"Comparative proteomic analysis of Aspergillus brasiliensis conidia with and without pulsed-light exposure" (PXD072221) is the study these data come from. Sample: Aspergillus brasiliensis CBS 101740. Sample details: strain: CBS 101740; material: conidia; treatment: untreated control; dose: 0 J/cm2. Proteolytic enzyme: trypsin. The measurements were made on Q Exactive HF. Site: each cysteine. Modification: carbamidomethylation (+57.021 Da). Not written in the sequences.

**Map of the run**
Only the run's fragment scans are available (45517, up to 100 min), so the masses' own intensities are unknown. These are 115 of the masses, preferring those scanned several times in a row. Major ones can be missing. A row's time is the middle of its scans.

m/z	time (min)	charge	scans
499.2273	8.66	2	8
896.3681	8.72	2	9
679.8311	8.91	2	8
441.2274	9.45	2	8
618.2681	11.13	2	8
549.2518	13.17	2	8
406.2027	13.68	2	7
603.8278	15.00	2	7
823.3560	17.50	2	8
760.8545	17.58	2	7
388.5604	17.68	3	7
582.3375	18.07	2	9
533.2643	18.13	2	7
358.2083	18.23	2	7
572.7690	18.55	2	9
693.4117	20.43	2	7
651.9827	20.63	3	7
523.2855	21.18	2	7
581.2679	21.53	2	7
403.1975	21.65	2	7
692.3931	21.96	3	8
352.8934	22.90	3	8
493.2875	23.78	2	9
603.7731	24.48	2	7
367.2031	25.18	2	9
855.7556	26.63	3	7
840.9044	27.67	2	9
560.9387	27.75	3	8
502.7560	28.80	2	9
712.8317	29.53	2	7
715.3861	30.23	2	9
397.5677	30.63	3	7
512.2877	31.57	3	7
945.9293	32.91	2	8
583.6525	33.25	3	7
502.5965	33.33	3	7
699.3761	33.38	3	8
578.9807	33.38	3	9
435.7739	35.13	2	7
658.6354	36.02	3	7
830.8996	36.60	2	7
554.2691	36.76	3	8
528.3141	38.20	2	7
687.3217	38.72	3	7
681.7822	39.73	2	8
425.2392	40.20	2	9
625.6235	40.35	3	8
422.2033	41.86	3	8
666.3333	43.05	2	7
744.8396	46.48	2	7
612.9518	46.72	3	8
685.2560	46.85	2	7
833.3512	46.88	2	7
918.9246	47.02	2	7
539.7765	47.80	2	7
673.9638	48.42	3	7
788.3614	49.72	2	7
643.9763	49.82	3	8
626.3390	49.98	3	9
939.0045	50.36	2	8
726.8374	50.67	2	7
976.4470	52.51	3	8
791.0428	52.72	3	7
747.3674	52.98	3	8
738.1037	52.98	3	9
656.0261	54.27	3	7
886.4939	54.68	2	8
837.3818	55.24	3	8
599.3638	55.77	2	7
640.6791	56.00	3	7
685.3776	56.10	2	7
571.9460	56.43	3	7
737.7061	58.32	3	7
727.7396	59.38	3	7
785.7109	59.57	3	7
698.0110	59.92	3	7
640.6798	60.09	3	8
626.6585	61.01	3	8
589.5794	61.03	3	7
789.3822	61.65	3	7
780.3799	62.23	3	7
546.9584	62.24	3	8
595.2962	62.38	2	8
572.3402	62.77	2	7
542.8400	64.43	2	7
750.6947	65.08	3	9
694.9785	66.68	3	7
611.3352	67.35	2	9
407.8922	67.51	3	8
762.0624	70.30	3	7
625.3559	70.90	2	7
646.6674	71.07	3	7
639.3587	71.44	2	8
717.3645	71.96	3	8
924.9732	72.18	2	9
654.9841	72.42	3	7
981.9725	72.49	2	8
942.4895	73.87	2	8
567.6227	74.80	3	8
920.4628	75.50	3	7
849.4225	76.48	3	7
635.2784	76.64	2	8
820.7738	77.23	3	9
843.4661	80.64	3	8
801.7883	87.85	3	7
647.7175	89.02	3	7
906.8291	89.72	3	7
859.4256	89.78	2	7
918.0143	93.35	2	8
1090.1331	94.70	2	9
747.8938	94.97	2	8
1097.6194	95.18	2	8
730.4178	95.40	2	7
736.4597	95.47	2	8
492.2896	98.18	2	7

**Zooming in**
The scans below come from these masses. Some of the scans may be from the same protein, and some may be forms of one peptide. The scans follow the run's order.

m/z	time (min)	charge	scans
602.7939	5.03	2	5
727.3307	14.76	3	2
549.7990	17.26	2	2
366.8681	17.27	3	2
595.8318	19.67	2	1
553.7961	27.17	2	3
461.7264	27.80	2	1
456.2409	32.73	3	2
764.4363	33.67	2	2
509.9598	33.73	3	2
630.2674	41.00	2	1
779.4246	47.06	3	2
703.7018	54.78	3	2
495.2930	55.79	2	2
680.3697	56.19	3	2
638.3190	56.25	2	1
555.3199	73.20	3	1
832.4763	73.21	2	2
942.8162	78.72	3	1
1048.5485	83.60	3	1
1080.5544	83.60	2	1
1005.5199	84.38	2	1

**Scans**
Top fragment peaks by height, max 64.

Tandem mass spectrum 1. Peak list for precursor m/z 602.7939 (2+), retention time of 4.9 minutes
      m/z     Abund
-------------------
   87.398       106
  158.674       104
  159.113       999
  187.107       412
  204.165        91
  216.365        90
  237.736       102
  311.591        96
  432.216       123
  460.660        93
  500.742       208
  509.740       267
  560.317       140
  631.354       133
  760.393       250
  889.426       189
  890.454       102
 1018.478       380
First choice: SVEEEAKQER [secure]
Source protein: Probable endonuclease LCL3 (ASPBRDRAFT_124683, A0A1L9ULF2)
Ion assignments: 159.113 (a2), 187.107 (b2), 432.216 (y3), 500.742 (y8-H2O++), 509.740 (y8++), 560.317 (y4), 631.354 (y5), 760.393 (y6), 889.426 (y7), 1018.478 (y8)

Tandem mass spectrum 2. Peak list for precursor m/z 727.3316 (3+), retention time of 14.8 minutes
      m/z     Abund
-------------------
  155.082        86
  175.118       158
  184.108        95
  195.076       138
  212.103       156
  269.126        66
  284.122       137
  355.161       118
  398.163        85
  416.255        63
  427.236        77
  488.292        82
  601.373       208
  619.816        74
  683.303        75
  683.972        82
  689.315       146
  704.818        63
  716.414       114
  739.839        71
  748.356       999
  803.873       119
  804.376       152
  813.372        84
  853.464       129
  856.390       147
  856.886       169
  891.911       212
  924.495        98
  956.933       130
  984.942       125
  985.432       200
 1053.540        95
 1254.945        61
First choice: NPGEASEPCGQEAHDLANKR [secure]
Source protein: Probable endonuclease LCL3 (ASPBRDRAFT_124683, A0A1L9ULF2)
Ion assignments: 155.082 (int. PG), 175.118 (y1), 184.108 (a2), 195.076 (b2-NH3), 212.103 (b2), 269.126 (b3), 284.122 (int. PGE), 355.161 (int. PGEA), 398.163 (b4), 427.236 (y7++), 488.292 (y4), 601.373 (y5), 619.816 (y11++), 689.315 (y19+++), 716.414 (y6), 739.839 (y13-NH3++), 748.356 (y13++), 803.873 (y14-H2O++), 804.376 (y14-NH3++), 853.464 (y7), 856.390 (y15++), 856.886 (y15++ isotope), 891.911 (y16++), 924.495 (y8), 984.942 (y18++), 1053.540 (y9)

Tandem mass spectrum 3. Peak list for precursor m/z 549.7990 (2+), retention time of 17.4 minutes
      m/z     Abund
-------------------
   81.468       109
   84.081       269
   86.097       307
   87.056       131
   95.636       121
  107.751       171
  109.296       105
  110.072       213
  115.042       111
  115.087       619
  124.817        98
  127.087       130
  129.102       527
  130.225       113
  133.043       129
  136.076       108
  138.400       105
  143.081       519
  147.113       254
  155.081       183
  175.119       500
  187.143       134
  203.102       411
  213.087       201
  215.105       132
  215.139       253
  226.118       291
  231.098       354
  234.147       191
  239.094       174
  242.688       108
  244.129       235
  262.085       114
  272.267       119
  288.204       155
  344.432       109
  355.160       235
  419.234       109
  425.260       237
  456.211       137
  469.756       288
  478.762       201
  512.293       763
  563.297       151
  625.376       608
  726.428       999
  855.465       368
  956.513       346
First choice: AATETLSHLR [secure]
Source protein: Probable endonuclease LCL3 (ASPBRDRAFT_124683, A0A1L9ULF2)
Ion assignments: 86.097 (imm. L/I), 110.072 (imm. H), 115.087 (a2), 143.081 (b2), 175.119 (y1), 187.143 (int. TL-CO), 203.102 (int. TE-CO), 213.087 (int. TE-H2O), 215.139 (int. TL), 226.118 (b3-H2O), 231.098 (int. TE), 244.129 (b3), 288.204 (y2), 355.160 (b4-H2O), 419.234 (y7-H2O++), 425.260 (y3), 456.211 (b5-H2O), 469.756 (y8-H2O++), 478.762 (y8++), 512.293 (y4), 625.376 (y5), 726.428 (y6), 855.465 (y7), 956.513 (y8)

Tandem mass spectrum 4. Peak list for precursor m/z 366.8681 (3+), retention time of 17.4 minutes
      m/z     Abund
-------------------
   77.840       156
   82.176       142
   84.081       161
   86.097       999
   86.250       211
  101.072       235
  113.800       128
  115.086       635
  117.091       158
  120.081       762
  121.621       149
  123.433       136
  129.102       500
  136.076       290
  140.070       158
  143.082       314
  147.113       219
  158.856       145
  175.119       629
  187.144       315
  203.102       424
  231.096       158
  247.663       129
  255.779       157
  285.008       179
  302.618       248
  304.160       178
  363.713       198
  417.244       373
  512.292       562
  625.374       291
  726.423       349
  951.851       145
The same neutral mass as scan 3, in a different charge state and at about the same time. Shared peaks include that scan's b2, y1, y4, y5 and y6.
First choice: AATETLSHLR [secure]
Source protein: Probable endonuclease LCL3 (ASPBRDRAFT_124683, A0A1L9ULF2)
Ion assignments: 86.097 (imm. L/I), 115.086 (a2), 143.082 (b2), 175.119 (y1), 203.102 (int. TE-CO), 231.096 (int. TE), 363.713 (y6++), 512.292 (y4), 625.374 (y5), 726.423 (y6)

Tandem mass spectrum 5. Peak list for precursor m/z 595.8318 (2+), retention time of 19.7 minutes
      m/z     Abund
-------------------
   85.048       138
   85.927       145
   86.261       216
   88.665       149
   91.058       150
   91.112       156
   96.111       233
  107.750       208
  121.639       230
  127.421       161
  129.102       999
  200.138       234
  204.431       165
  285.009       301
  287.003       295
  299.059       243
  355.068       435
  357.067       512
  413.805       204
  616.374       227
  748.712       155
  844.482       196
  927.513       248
First choice: AKM(+15.99)EVSILQR [favoured]
Source protein: Probable endonuclease LCL3 (ASPBRDRAFT_124683, A0A1L9ULF2), if the peptide is right
Ion assignments: 200.138 (b2), 616.374 (y5), 844.482 (y7)

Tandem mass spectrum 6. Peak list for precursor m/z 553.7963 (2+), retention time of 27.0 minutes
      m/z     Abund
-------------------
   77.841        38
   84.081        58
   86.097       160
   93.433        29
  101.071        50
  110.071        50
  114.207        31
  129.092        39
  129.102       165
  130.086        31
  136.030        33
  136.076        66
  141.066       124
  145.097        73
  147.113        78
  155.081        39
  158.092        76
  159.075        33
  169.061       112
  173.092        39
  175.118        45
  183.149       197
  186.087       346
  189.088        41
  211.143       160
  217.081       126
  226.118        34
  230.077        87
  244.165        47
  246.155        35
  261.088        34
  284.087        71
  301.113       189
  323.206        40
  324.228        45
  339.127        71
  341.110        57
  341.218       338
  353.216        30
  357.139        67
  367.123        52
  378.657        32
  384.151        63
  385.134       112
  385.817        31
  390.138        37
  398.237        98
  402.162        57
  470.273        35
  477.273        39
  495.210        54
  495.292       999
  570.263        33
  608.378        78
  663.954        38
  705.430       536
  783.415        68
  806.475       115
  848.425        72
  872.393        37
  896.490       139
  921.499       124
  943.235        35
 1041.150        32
First choice: ANDTPLPGPPK [secure]
Source protein: Probable endonuclease LCL3 (ASPBRDRAFT_124683, A0A1L9ULF2)
Ion assignments: 84.081 (imm. K-NH3), 86.097 (imm. L/I), 129.102 (y1-H2O), 130.086 (y1-NH3), 147.113 (y1), 155.081 (int. PG), 158.092 (a2), 169.061 (b2-NH3), 183.149 (int. PL-CO), 186.087 (b2), 189.088 (int. DT-CO), 211.143 (int. PL), 217.081 (int. DT), 230.077 (int. ND), 244.165 (y2), 284.087 (b3-NH3), 301.113 (b3), 323.206 (y3-H2O), 341.218 (y3), 353.216 (y7++), 384.151 (b4-H2O), 385.134 (b4-NH3), 398.237 (y4), 402.162 (b4), 495.292 (y5), 608.378 (y6), 705.430 (y7), 806.475 (y8), 921.499 (y9)

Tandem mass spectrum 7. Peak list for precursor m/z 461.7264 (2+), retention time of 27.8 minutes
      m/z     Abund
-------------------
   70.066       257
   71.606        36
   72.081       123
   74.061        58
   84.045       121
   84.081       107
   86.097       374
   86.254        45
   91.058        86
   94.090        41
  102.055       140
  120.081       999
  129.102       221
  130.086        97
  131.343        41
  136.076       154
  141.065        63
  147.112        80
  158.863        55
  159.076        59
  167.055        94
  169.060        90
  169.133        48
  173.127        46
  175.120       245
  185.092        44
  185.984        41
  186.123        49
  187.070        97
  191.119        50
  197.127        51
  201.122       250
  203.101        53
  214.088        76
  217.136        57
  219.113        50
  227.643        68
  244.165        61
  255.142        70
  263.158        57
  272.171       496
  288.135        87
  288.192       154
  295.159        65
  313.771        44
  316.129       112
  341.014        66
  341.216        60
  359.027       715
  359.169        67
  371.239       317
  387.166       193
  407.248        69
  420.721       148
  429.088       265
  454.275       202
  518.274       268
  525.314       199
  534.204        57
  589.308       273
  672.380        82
First choice: EGFAM(+15.99)VPR [secure]
Source protein: Probable endonuclease LCL3 (ASPBRDRAFT_124683, A0A1L9ULF2)
Ion assignments: 70.066 (imm. P), 72.081 (imm. V), 84.045 (imm. E-H2O), 102.055 (a1), 120.081 (imm. F), 159.076 (a2), 169.060 (b2-H2O), 169.133 (int. VP-CO), 175.120 (y1), 187.070 (b2), 191.119 (int. FA-CO), 197.127 (int. VP), 219.113 (int. FA), 255.142 (y2-NH3), 263.158 (y5-CH4SO++), 272.171 (y2), 295.159 (y5++), 316.129 (b3-H2O), 371.239 (y3), 387.166 (b4-H2O), 454.275 (y4-CH4SO), 518.274 (y4), 525.314 (y5-CH4SO), 534.204 (b5-H2O), 589.308 (y5), 672.380 (y6-CH4SO)

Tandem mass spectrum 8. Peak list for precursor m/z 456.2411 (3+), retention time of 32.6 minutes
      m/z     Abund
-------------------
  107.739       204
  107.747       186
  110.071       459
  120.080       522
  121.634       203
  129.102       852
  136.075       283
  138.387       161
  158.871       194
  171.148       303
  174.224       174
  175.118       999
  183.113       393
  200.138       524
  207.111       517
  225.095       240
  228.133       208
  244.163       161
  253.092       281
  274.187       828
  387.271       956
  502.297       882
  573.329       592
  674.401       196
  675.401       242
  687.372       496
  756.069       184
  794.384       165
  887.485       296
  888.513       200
First choice: NLDHSINADIVR [secure]
Source protein: Probable endonuclease LCL3 (ASPBRDRAFT_124683, A0A1L9ULF2)
Ion assignments: 110.071 (imm. H), 175.118 (y1), 200.138 (a2), 228.133 (b2), 253.092 (int. DH), 274.187 (y2), 387.271 (y3), 502.297 (y4), 573.329 (y5), 687.372 (y6), 794.384 (b7), 887.485 (y8)

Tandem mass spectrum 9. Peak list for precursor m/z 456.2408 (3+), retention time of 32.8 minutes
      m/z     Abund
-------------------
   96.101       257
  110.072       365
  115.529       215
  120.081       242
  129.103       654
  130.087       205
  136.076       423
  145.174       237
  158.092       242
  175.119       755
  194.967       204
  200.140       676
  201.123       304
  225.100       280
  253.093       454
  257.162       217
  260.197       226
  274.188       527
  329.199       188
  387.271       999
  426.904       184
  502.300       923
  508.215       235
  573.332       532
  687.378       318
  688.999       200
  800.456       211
The same precursor as scan 8 and at about the same time. Recurring here: scan 8's y1, y2, y3, y4, y5 and y6.
First choice: NLDHSINADIVR [secure]
Source protein: Probable endonuclease LCL3 (ASPBRDRAFT_124683, A0A1L9ULF2)
Ion assignments: 110.072 (imm. H), 158.092 (y1-NH3), 175.119 (y1), 200.140 (a2), 201.123 (int. SI), 225.100 (int. HS), 253.093 (int. DH), 257.162 (y2-NH3), 274.188 (y2), 387.271 (y3), 502.300 (y4), 573.332 (y5), 687.378 (y6), 800.456 (y7)

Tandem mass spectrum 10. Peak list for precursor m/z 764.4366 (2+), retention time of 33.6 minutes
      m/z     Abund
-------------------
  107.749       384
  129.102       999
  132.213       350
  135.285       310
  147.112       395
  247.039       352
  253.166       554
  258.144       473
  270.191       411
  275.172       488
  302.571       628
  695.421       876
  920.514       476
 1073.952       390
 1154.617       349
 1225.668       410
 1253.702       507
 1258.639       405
First choice: LRPLSQPQFSVQK [secure]
Source protein: Probable endonuclease LCL3 (ASPBRDRAFT_124683, A0A1L9ULF2)
Ion assignments: 129.102 (y1-H2O), 147.112 (y1), 253.166 (b2-NH3), 258.144 (y2-NH3), 270.191 (b2), 275.172 (y2), 695.421 (b6), 920.514 (b8), 1154.617 (b10), 1253.702 (b11)

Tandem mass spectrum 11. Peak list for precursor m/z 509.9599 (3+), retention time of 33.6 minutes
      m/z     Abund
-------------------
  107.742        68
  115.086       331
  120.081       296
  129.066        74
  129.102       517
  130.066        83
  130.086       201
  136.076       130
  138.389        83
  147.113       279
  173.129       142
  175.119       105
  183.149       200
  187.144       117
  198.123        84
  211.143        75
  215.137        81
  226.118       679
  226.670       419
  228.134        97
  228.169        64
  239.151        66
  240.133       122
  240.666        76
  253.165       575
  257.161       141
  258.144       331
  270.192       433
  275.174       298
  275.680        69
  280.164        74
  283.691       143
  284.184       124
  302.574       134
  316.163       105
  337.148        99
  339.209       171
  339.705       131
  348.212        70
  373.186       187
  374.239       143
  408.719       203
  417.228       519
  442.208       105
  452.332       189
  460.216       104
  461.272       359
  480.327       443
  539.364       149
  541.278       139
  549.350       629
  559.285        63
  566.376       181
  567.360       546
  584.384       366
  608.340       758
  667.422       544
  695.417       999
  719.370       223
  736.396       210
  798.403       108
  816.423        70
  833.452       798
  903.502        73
The same neutral mass as scan 10, at another charge and at about the same time. The peaks in common include that scan's b2, b6, y1 and y2.
First choice: LRPLSQPQFSVQK [secure]
Source protein: Probable endonuclease LCL3 (ASPBRDRAFT_124683, A0A1L9ULF2)
Ion assignments: 120.081 (imm. F), 129.102 (y1-H2O), 130.086 (y1-NH3), 147.113 (y1), 175.119 (b3-H2O++), 183.149 (int. PL-CO), 198.123 (int. QP-CO), 211.143 (int. PL), 226.118 (int. QP), 228.134 (int. VQ), 240.666 (b4++), 253.165 (b2-NH3), 257.161 (y2-H2O), 258.144 (y2-NH3), 270.192 (b2), 275.174 (y2), 284.184 (b5++), 339.209 (b6-H2O++), 339.705 (b6-NH3++), 348.212 (b6++), 373.186 (int. PQF), 374.239 (y3), 408.719 (y7-NH3++), 417.228 (y7++), 452.332 (a4), 460.216 (int. PQFS), 461.272 (y4), 480.327 (b4), 539.364 (a5), 549.350 (b5-H2O), 559.285 (int. PQFSV), 567.360 (b5), 608.340 (y5), 667.422 (a6), 695.417 (b6), 719.370 (y6-NH3), 736.396 (y6), 816.423 (y7-NH3), 833.452 (y7), 903.502 (b8-NH3)

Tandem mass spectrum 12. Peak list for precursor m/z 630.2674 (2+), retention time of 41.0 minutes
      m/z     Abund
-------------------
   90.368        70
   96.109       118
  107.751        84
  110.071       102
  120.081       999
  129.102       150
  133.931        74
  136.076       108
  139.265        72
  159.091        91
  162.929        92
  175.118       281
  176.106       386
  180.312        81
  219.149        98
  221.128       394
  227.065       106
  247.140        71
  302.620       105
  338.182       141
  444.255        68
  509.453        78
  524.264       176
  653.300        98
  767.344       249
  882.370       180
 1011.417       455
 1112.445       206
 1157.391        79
First choice: FTEDNEWYR [secure]
Source protein: Probable endonuclease LCL3 (ASPBRDRAFT_124683, A0A1L9ULF2)
Ion assignments: 120.081 (imm. F), 136.076 (imm. Y), 159.091 (imm. W), 175.118 (y1), 221.128 (a2), 338.182 (y2), 524.264 (y3), 653.300 (y4), 767.344 (y5), 882.370 (y6), 1011.417 (y7), 1112.445 (y8)

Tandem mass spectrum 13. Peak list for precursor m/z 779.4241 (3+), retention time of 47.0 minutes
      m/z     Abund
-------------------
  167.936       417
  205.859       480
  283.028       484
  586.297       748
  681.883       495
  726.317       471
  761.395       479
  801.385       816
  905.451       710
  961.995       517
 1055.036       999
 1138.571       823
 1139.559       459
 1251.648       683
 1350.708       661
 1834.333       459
First choice: VKSVLSGDTVVLSHITNPGQER [probable]
Source protein: Probable endonuclease LCL3 (ASPBRDRAFT_124683, A0A1L9ULF2)
Ion assignments: 586.297 (y5), 801.385 (y7), 905.451 (y17++), 961.995 (y18++), 1055.036 (y20++), 1138.571 (y10), 1251.648 (y11), 1350.708 (y12)

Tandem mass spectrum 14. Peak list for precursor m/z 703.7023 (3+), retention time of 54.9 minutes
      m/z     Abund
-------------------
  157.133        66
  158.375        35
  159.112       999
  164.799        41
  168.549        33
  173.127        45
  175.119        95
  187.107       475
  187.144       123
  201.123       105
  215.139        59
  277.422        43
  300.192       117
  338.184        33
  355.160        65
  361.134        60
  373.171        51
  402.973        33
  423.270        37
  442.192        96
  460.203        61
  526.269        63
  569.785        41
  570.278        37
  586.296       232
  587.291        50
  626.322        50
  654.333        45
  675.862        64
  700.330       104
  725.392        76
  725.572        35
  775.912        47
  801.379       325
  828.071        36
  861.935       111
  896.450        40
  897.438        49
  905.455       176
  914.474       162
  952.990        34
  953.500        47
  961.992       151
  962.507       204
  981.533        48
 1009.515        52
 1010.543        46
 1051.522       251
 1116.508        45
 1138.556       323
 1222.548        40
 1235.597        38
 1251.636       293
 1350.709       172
Against scan 13, the neutral mass is about 227.17 Da lighter. The peaks in common include scan 13's y5, y7, y10, y11, y12, y17++ and y18++.
First choice: SVLSGDTVVLSHITNPGQER [secure]
Source protein: Probable endonuclease LCL3 (ASPBRDRAFT_124683, A0A1L9ULF2)
Ion assignments: 159.112 (a2), 173.127 (int. LS-CO), 175.119 (y1), 187.107 (b2), 187.144 (int. IT-CO), 201.123 (int. LS), 215.139 (int. IT), 300.192 (b3), 338.184 (int. LSH), 361.134 (int. SGDT), 373.171 (int. LSGD), 526.269 (y9++), 569.785 (y10++), 586.296 (y5), 626.322 (y11++), 675.862 (y12++), 700.330 (y6), 725.392 (y13++), 775.912 (y14++), 801.379 (y7), 861.935 (y16++), 896.450 (y8-H2O), 897.438 (y8-NH3), 905.455 (y17++), 914.474 (y8), 952.990 (y18-H2O++), 953.500 (y18-NH3++), 961.992 (y18++), 1051.522 (y9), 1138.556 (y10), 1251.636 (y11), 1350.709 (y12)

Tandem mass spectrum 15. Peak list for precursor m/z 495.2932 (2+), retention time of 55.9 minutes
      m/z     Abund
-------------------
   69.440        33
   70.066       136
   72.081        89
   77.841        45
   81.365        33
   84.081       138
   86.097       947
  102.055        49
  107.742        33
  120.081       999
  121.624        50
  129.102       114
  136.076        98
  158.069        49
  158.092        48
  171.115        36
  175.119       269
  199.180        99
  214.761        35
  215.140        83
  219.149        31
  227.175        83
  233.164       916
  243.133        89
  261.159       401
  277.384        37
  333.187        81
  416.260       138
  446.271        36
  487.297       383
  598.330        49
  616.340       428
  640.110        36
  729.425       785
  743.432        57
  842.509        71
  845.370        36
First choice: FLLEAGLAR [secure]
Source protein: Probable endonuclease LCL3 (ASPBRDRAFT_124683, A0A1L9ULF2)
Ion assignments: 86.097 (imm. L/I), 102.055 (imm. E), 120.081 (imm. F), 158.092 (y1-NH3), 175.119 (y1), 199.180 (int. LL-CO), 215.140 (int. LE-CO), 227.175 (int. LL), 233.164 (a2), 243.133 (int. LE), 261.159 (b2), 416.260 (y4), 487.297 (y5), 598.330 (y6-H2O), 616.340 (y6), 729.425 (y7), 842.509 (y8)

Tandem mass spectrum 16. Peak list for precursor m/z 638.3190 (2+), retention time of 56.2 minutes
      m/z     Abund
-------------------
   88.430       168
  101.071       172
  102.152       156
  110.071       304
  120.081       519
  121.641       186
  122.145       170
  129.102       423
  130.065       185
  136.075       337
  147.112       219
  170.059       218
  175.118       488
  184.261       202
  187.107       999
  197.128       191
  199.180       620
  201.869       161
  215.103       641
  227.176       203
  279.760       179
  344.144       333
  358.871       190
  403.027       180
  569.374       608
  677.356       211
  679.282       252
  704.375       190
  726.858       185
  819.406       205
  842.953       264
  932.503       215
First choice: DVEIDVETIDK [secure]
Source protein: Probable endonuclease LCL3 (ASPBRDRAFT_124683, A0A1L9ULF2)
Ion assignments: 129.102 (y1-H2O), 147.112 (y1), 187.107 (a2), 215.103 (b2), 344.144 (b3), 704.375 (y6), 819.406 (y7), 932.503 (y8)

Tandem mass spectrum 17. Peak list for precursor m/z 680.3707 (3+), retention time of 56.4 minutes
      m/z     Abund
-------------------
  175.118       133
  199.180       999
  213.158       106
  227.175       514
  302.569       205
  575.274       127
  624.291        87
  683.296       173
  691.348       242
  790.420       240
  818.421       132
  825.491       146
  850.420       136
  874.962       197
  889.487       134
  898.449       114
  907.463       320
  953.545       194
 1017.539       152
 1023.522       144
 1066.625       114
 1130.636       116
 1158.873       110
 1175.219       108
First choice: LLLSSEEHLQVVAAM(+15.99)AGVR [probable]
Source protein: Probable endonuclease LCL3 (ASPBRDRAFT_124683, A0A1L9ULF2)
Ion assignments: 175.118 (y1), 199.180 (a2), 227.175 (b2), 691.348 (y7), 790.420 (y8), 818.421 (y16-CH4SO++), 825.491 (y9-CH4SO), 850.420 (y16++), 889.487 (y9), 898.449 (y17-NH3++), 953.545 (y10-CH4SO), 1017.539 (y10), 1066.625 (y11-CH4SO), 1130.636 (y11)

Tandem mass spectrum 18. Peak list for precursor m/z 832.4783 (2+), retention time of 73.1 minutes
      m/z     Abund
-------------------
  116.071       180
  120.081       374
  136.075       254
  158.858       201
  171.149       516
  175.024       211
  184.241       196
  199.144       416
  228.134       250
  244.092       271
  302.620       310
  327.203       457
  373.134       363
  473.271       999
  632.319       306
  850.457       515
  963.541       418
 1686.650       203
First choice: VVQFQVLYTIPTGAK [probable]
Source protein: Probable endonuclease LCL3 (ASPBRDRAFT_124683, A0A1L9ULF2)
Ion assignments: 120.081 (imm. F), 136.075 (imm. Y), 171.149 (a2), 199.144 (b2), 228.134 (int. VQ), 327.203 (b3), 473.271 (y5), 850.457 (y8), 963.541 (y9)

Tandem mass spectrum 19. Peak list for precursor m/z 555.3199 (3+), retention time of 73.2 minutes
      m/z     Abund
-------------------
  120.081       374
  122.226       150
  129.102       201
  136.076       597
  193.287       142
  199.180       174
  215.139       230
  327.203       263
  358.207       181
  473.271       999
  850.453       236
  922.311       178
The same neutral mass as scan 18, at another charge and at about the same time. The peaks in common include scan 18's b3, y5 and y8.
First choice: VVQFQVLYTIPTGAK [uncertain]
Source protein: Probable endonuclease LCL3 (ASPBRDRAFT_124683, A0A1L9ULF2), if the peptide is right
Ion assignments: 120.081 (imm. F), 129.102 (y1-H2O), 136.076 (imm. Y), 215.139 (int. TI), 327.203 (b3), 358.207 (y4-H2O), 473.271 (y5), 850.453 (y8)

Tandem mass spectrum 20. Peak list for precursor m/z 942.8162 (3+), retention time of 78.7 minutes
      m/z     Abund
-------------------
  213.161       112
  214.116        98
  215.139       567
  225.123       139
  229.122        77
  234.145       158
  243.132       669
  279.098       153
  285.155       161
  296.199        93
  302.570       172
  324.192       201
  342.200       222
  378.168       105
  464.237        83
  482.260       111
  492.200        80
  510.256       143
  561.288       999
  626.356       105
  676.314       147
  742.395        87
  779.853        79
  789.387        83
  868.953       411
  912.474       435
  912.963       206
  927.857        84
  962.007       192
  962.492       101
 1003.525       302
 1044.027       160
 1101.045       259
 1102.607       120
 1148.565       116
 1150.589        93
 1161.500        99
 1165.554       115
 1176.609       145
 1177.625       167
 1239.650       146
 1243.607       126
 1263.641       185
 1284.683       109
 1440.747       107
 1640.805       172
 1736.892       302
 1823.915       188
First choice: ELVANVDYVSPEGTLHVTLLDPTESK [secure]
Source protein: Probable endonuclease LCL3 (ASPBRDRAFT_124683, A0A1L9ULF2)
Ion assignments: 213.161 (int. LV), 215.139 (a2), 225.123 (b2-H2O), 234.145 (y2), 243.132 (b2), 279.098 (int. DY), 285.155 (int. VAN), 324.192 (b3-H2O), 342.200 (b3), 378.168 (int. VDY), 464.237 (y4), 510.256 (b5-NH3), 561.288 (y5), 626.356 (b6), 676.314 (y6), 789.387 (y7), 868.953 (y16++), 912.474 (b17++), 962.007 (y18++), 1003.525 (b9), 1101.045 (y20++), 1102.607 (y10), 1150.589 (y21++), 1239.650 (y11), 1736.892 (y16), 1823.915 (b17)

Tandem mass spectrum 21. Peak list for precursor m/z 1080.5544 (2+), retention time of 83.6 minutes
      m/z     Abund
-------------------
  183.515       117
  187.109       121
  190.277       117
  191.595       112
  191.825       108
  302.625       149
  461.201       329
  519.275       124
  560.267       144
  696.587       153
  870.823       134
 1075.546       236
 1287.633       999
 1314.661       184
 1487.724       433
First choice: LPTFDVSLPDISVQEGWTR [uncertain]
Source protein: Probable endonuclease LCL3 (ASPBRDRAFT_124683, A0A1L9ULF2), if the peptide is right
Ion assignments: 187.109 (int. VS), 461.201 (int. PTFD), 519.275 (y4), 1075.546 (y9), 1287.633 (y11), 1487.724 (y13)

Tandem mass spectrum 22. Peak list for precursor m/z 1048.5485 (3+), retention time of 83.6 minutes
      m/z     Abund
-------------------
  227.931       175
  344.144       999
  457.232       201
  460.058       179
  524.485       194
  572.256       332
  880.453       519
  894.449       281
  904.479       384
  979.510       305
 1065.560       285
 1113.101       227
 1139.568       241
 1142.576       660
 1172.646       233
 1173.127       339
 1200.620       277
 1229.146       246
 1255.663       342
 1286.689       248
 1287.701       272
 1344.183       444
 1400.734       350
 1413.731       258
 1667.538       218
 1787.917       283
First choice: DVEIDVETIDKVGGFIGTLYVNKENFTK [probable]
Source protein: Probable endonuclease LCL3 (ASPBRDRAFT_124683, A0A1L9ULF2)
Ion assignments: 344.144 (b3), 457.232 (b4), 572.256 (b5), 880.453 (y7), 894.449 (b17++), 979.510 (y8), 1065.560 (y19++), 1113.101 (y20-H2O++), 1142.576 (y9), 1172.646 (y21++), 1255.663 (y10), 1286.689 (y23++), 1344.183 (y24++), 1400.734 (y25++), 1413.731 (b13), 1787.917 (b17)

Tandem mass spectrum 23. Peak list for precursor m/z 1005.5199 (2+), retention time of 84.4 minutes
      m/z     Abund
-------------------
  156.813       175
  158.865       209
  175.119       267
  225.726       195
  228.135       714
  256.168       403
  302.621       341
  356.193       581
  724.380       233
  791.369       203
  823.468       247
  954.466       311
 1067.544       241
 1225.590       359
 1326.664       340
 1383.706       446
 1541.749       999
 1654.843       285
First choice: VQQIGTGTSALTELMSAFR [secure]
Source protein: Probable endonuclease LCL3 (ASPBRDRAFT_124683, A0A1L9ULF2)
Ion assignments: 175.119 (y1), 228.135 (b2), 356.193 (b3), 724.380 (y6), 954.466 (y8), 1067.544 (y9), 1326.664 (y12), 1383.706 (y13), 1541.749 (y15), 1654.843 (y16)

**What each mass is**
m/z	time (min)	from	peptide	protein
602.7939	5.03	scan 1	SVEEEAKQER	Probable endonuclease LCL3 (A0A1L9ULF2)
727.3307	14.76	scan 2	NPGEASEPCGQEAHDLANKR	Probable endonuclease LCL3 (A0A1L9ULF2)
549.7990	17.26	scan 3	AATETLSHLR	Probable endonuclease LCL3 (A0A1L9ULF2)
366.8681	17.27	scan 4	AATETLSHLR	Probable endonuclease LCL3 (A0A1L9ULF2)
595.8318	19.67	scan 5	AKM(+15.99)EVSILQR (uncertain)	Probable endonuclease LCL3 (A0A1L9ULF2), if the peptide is right
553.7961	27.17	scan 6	ANDTPLPGPPK	Probable endonuclease LCL3 (A0A1L9ULF2)
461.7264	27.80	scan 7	EGFAM(+15.99)VPR	Probable endonuclease LCL3 (A0A1L9ULF2)
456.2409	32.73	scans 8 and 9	NLDHSINADIVR	Probable endonuclease LCL3 (A0A1L9ULF2)
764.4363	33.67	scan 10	LRPLSQPQFSVQK	Probable endonuclease LCL3 (A0A1L9ULF2)
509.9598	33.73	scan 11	LRPLSQPQFSVQK	Probable endonuclease LCL3 (A0A1L9ULF2)
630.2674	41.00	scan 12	FTEDNEWYR	Probable endonuclease LCL3 (A0A1L9ULF2)
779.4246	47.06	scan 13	VKSVLSGDTVVLSHITNPGQER	Probable endonuclease LCL3 (A0A1L9ULF2)
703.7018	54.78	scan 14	SVLSGDTVVLSHITNPGQER	Probable endonuclease LCL3 (A0A1L9ULF2)
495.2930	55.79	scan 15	FLLEAGLAR	Probable endonuclease LCL3 (A0A1L9ULF2)
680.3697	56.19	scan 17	LLLSSEEHLQVVAAM(+15.99)AGVR	Probable endonuclease LCL3 (A0A1L9ULF2)
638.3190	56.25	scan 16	DVEIDVETIDK	Probable endonuclease LCL3 (A0A1L9ULF2)
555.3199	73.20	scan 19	VVQFQVLYTIPTGAK (uncertain)	Probable endonuclease LCL3 (A0A1L9ULF2), if the peptide is right
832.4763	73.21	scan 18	VVQFQVLYTIPTGAK	Probable endonuclease LCL3 (A0A1L9ULF2)
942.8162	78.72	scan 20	ELVANVDYVSPEGTLHVTLLDPTESK	Probable endonuclease LCL3 (A0A1L9ULF2)
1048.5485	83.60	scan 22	DVEIDVETIDKVGGFIGTLYVNKENFTK	Probable endonuclease LCL3 (A0A1L9ULF2)
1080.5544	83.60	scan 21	LPTFDVSLPDISVQEGWTR (uncertain)	Probable endonuclease LCL3 (A0A1L9ULF2), if the peptide is right
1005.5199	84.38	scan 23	VQQIGTGTSALTELMSAFR	Probable endonuclease LCL3 (A0A1L9ULF2)

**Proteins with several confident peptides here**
- Scans 1, 2, 3, 4, 6, 7, 8, 9, 10, 11, 12, 13, 14, 15, 16, 17, 18, 20, 22 and 23: 17 peptides of Probable endonuclease LCL3 (ASPBRDRAFT_124683, A0A1L9ULF2). These scans cover residues 7-28, 64-78, 187-205, 268-276, 526-545, 550-577, 667-685, 692-702, 711-719, 750-762, 799-844 and 852-871 of its 883 residues. Scans 5, 19 and 21 may belong here too.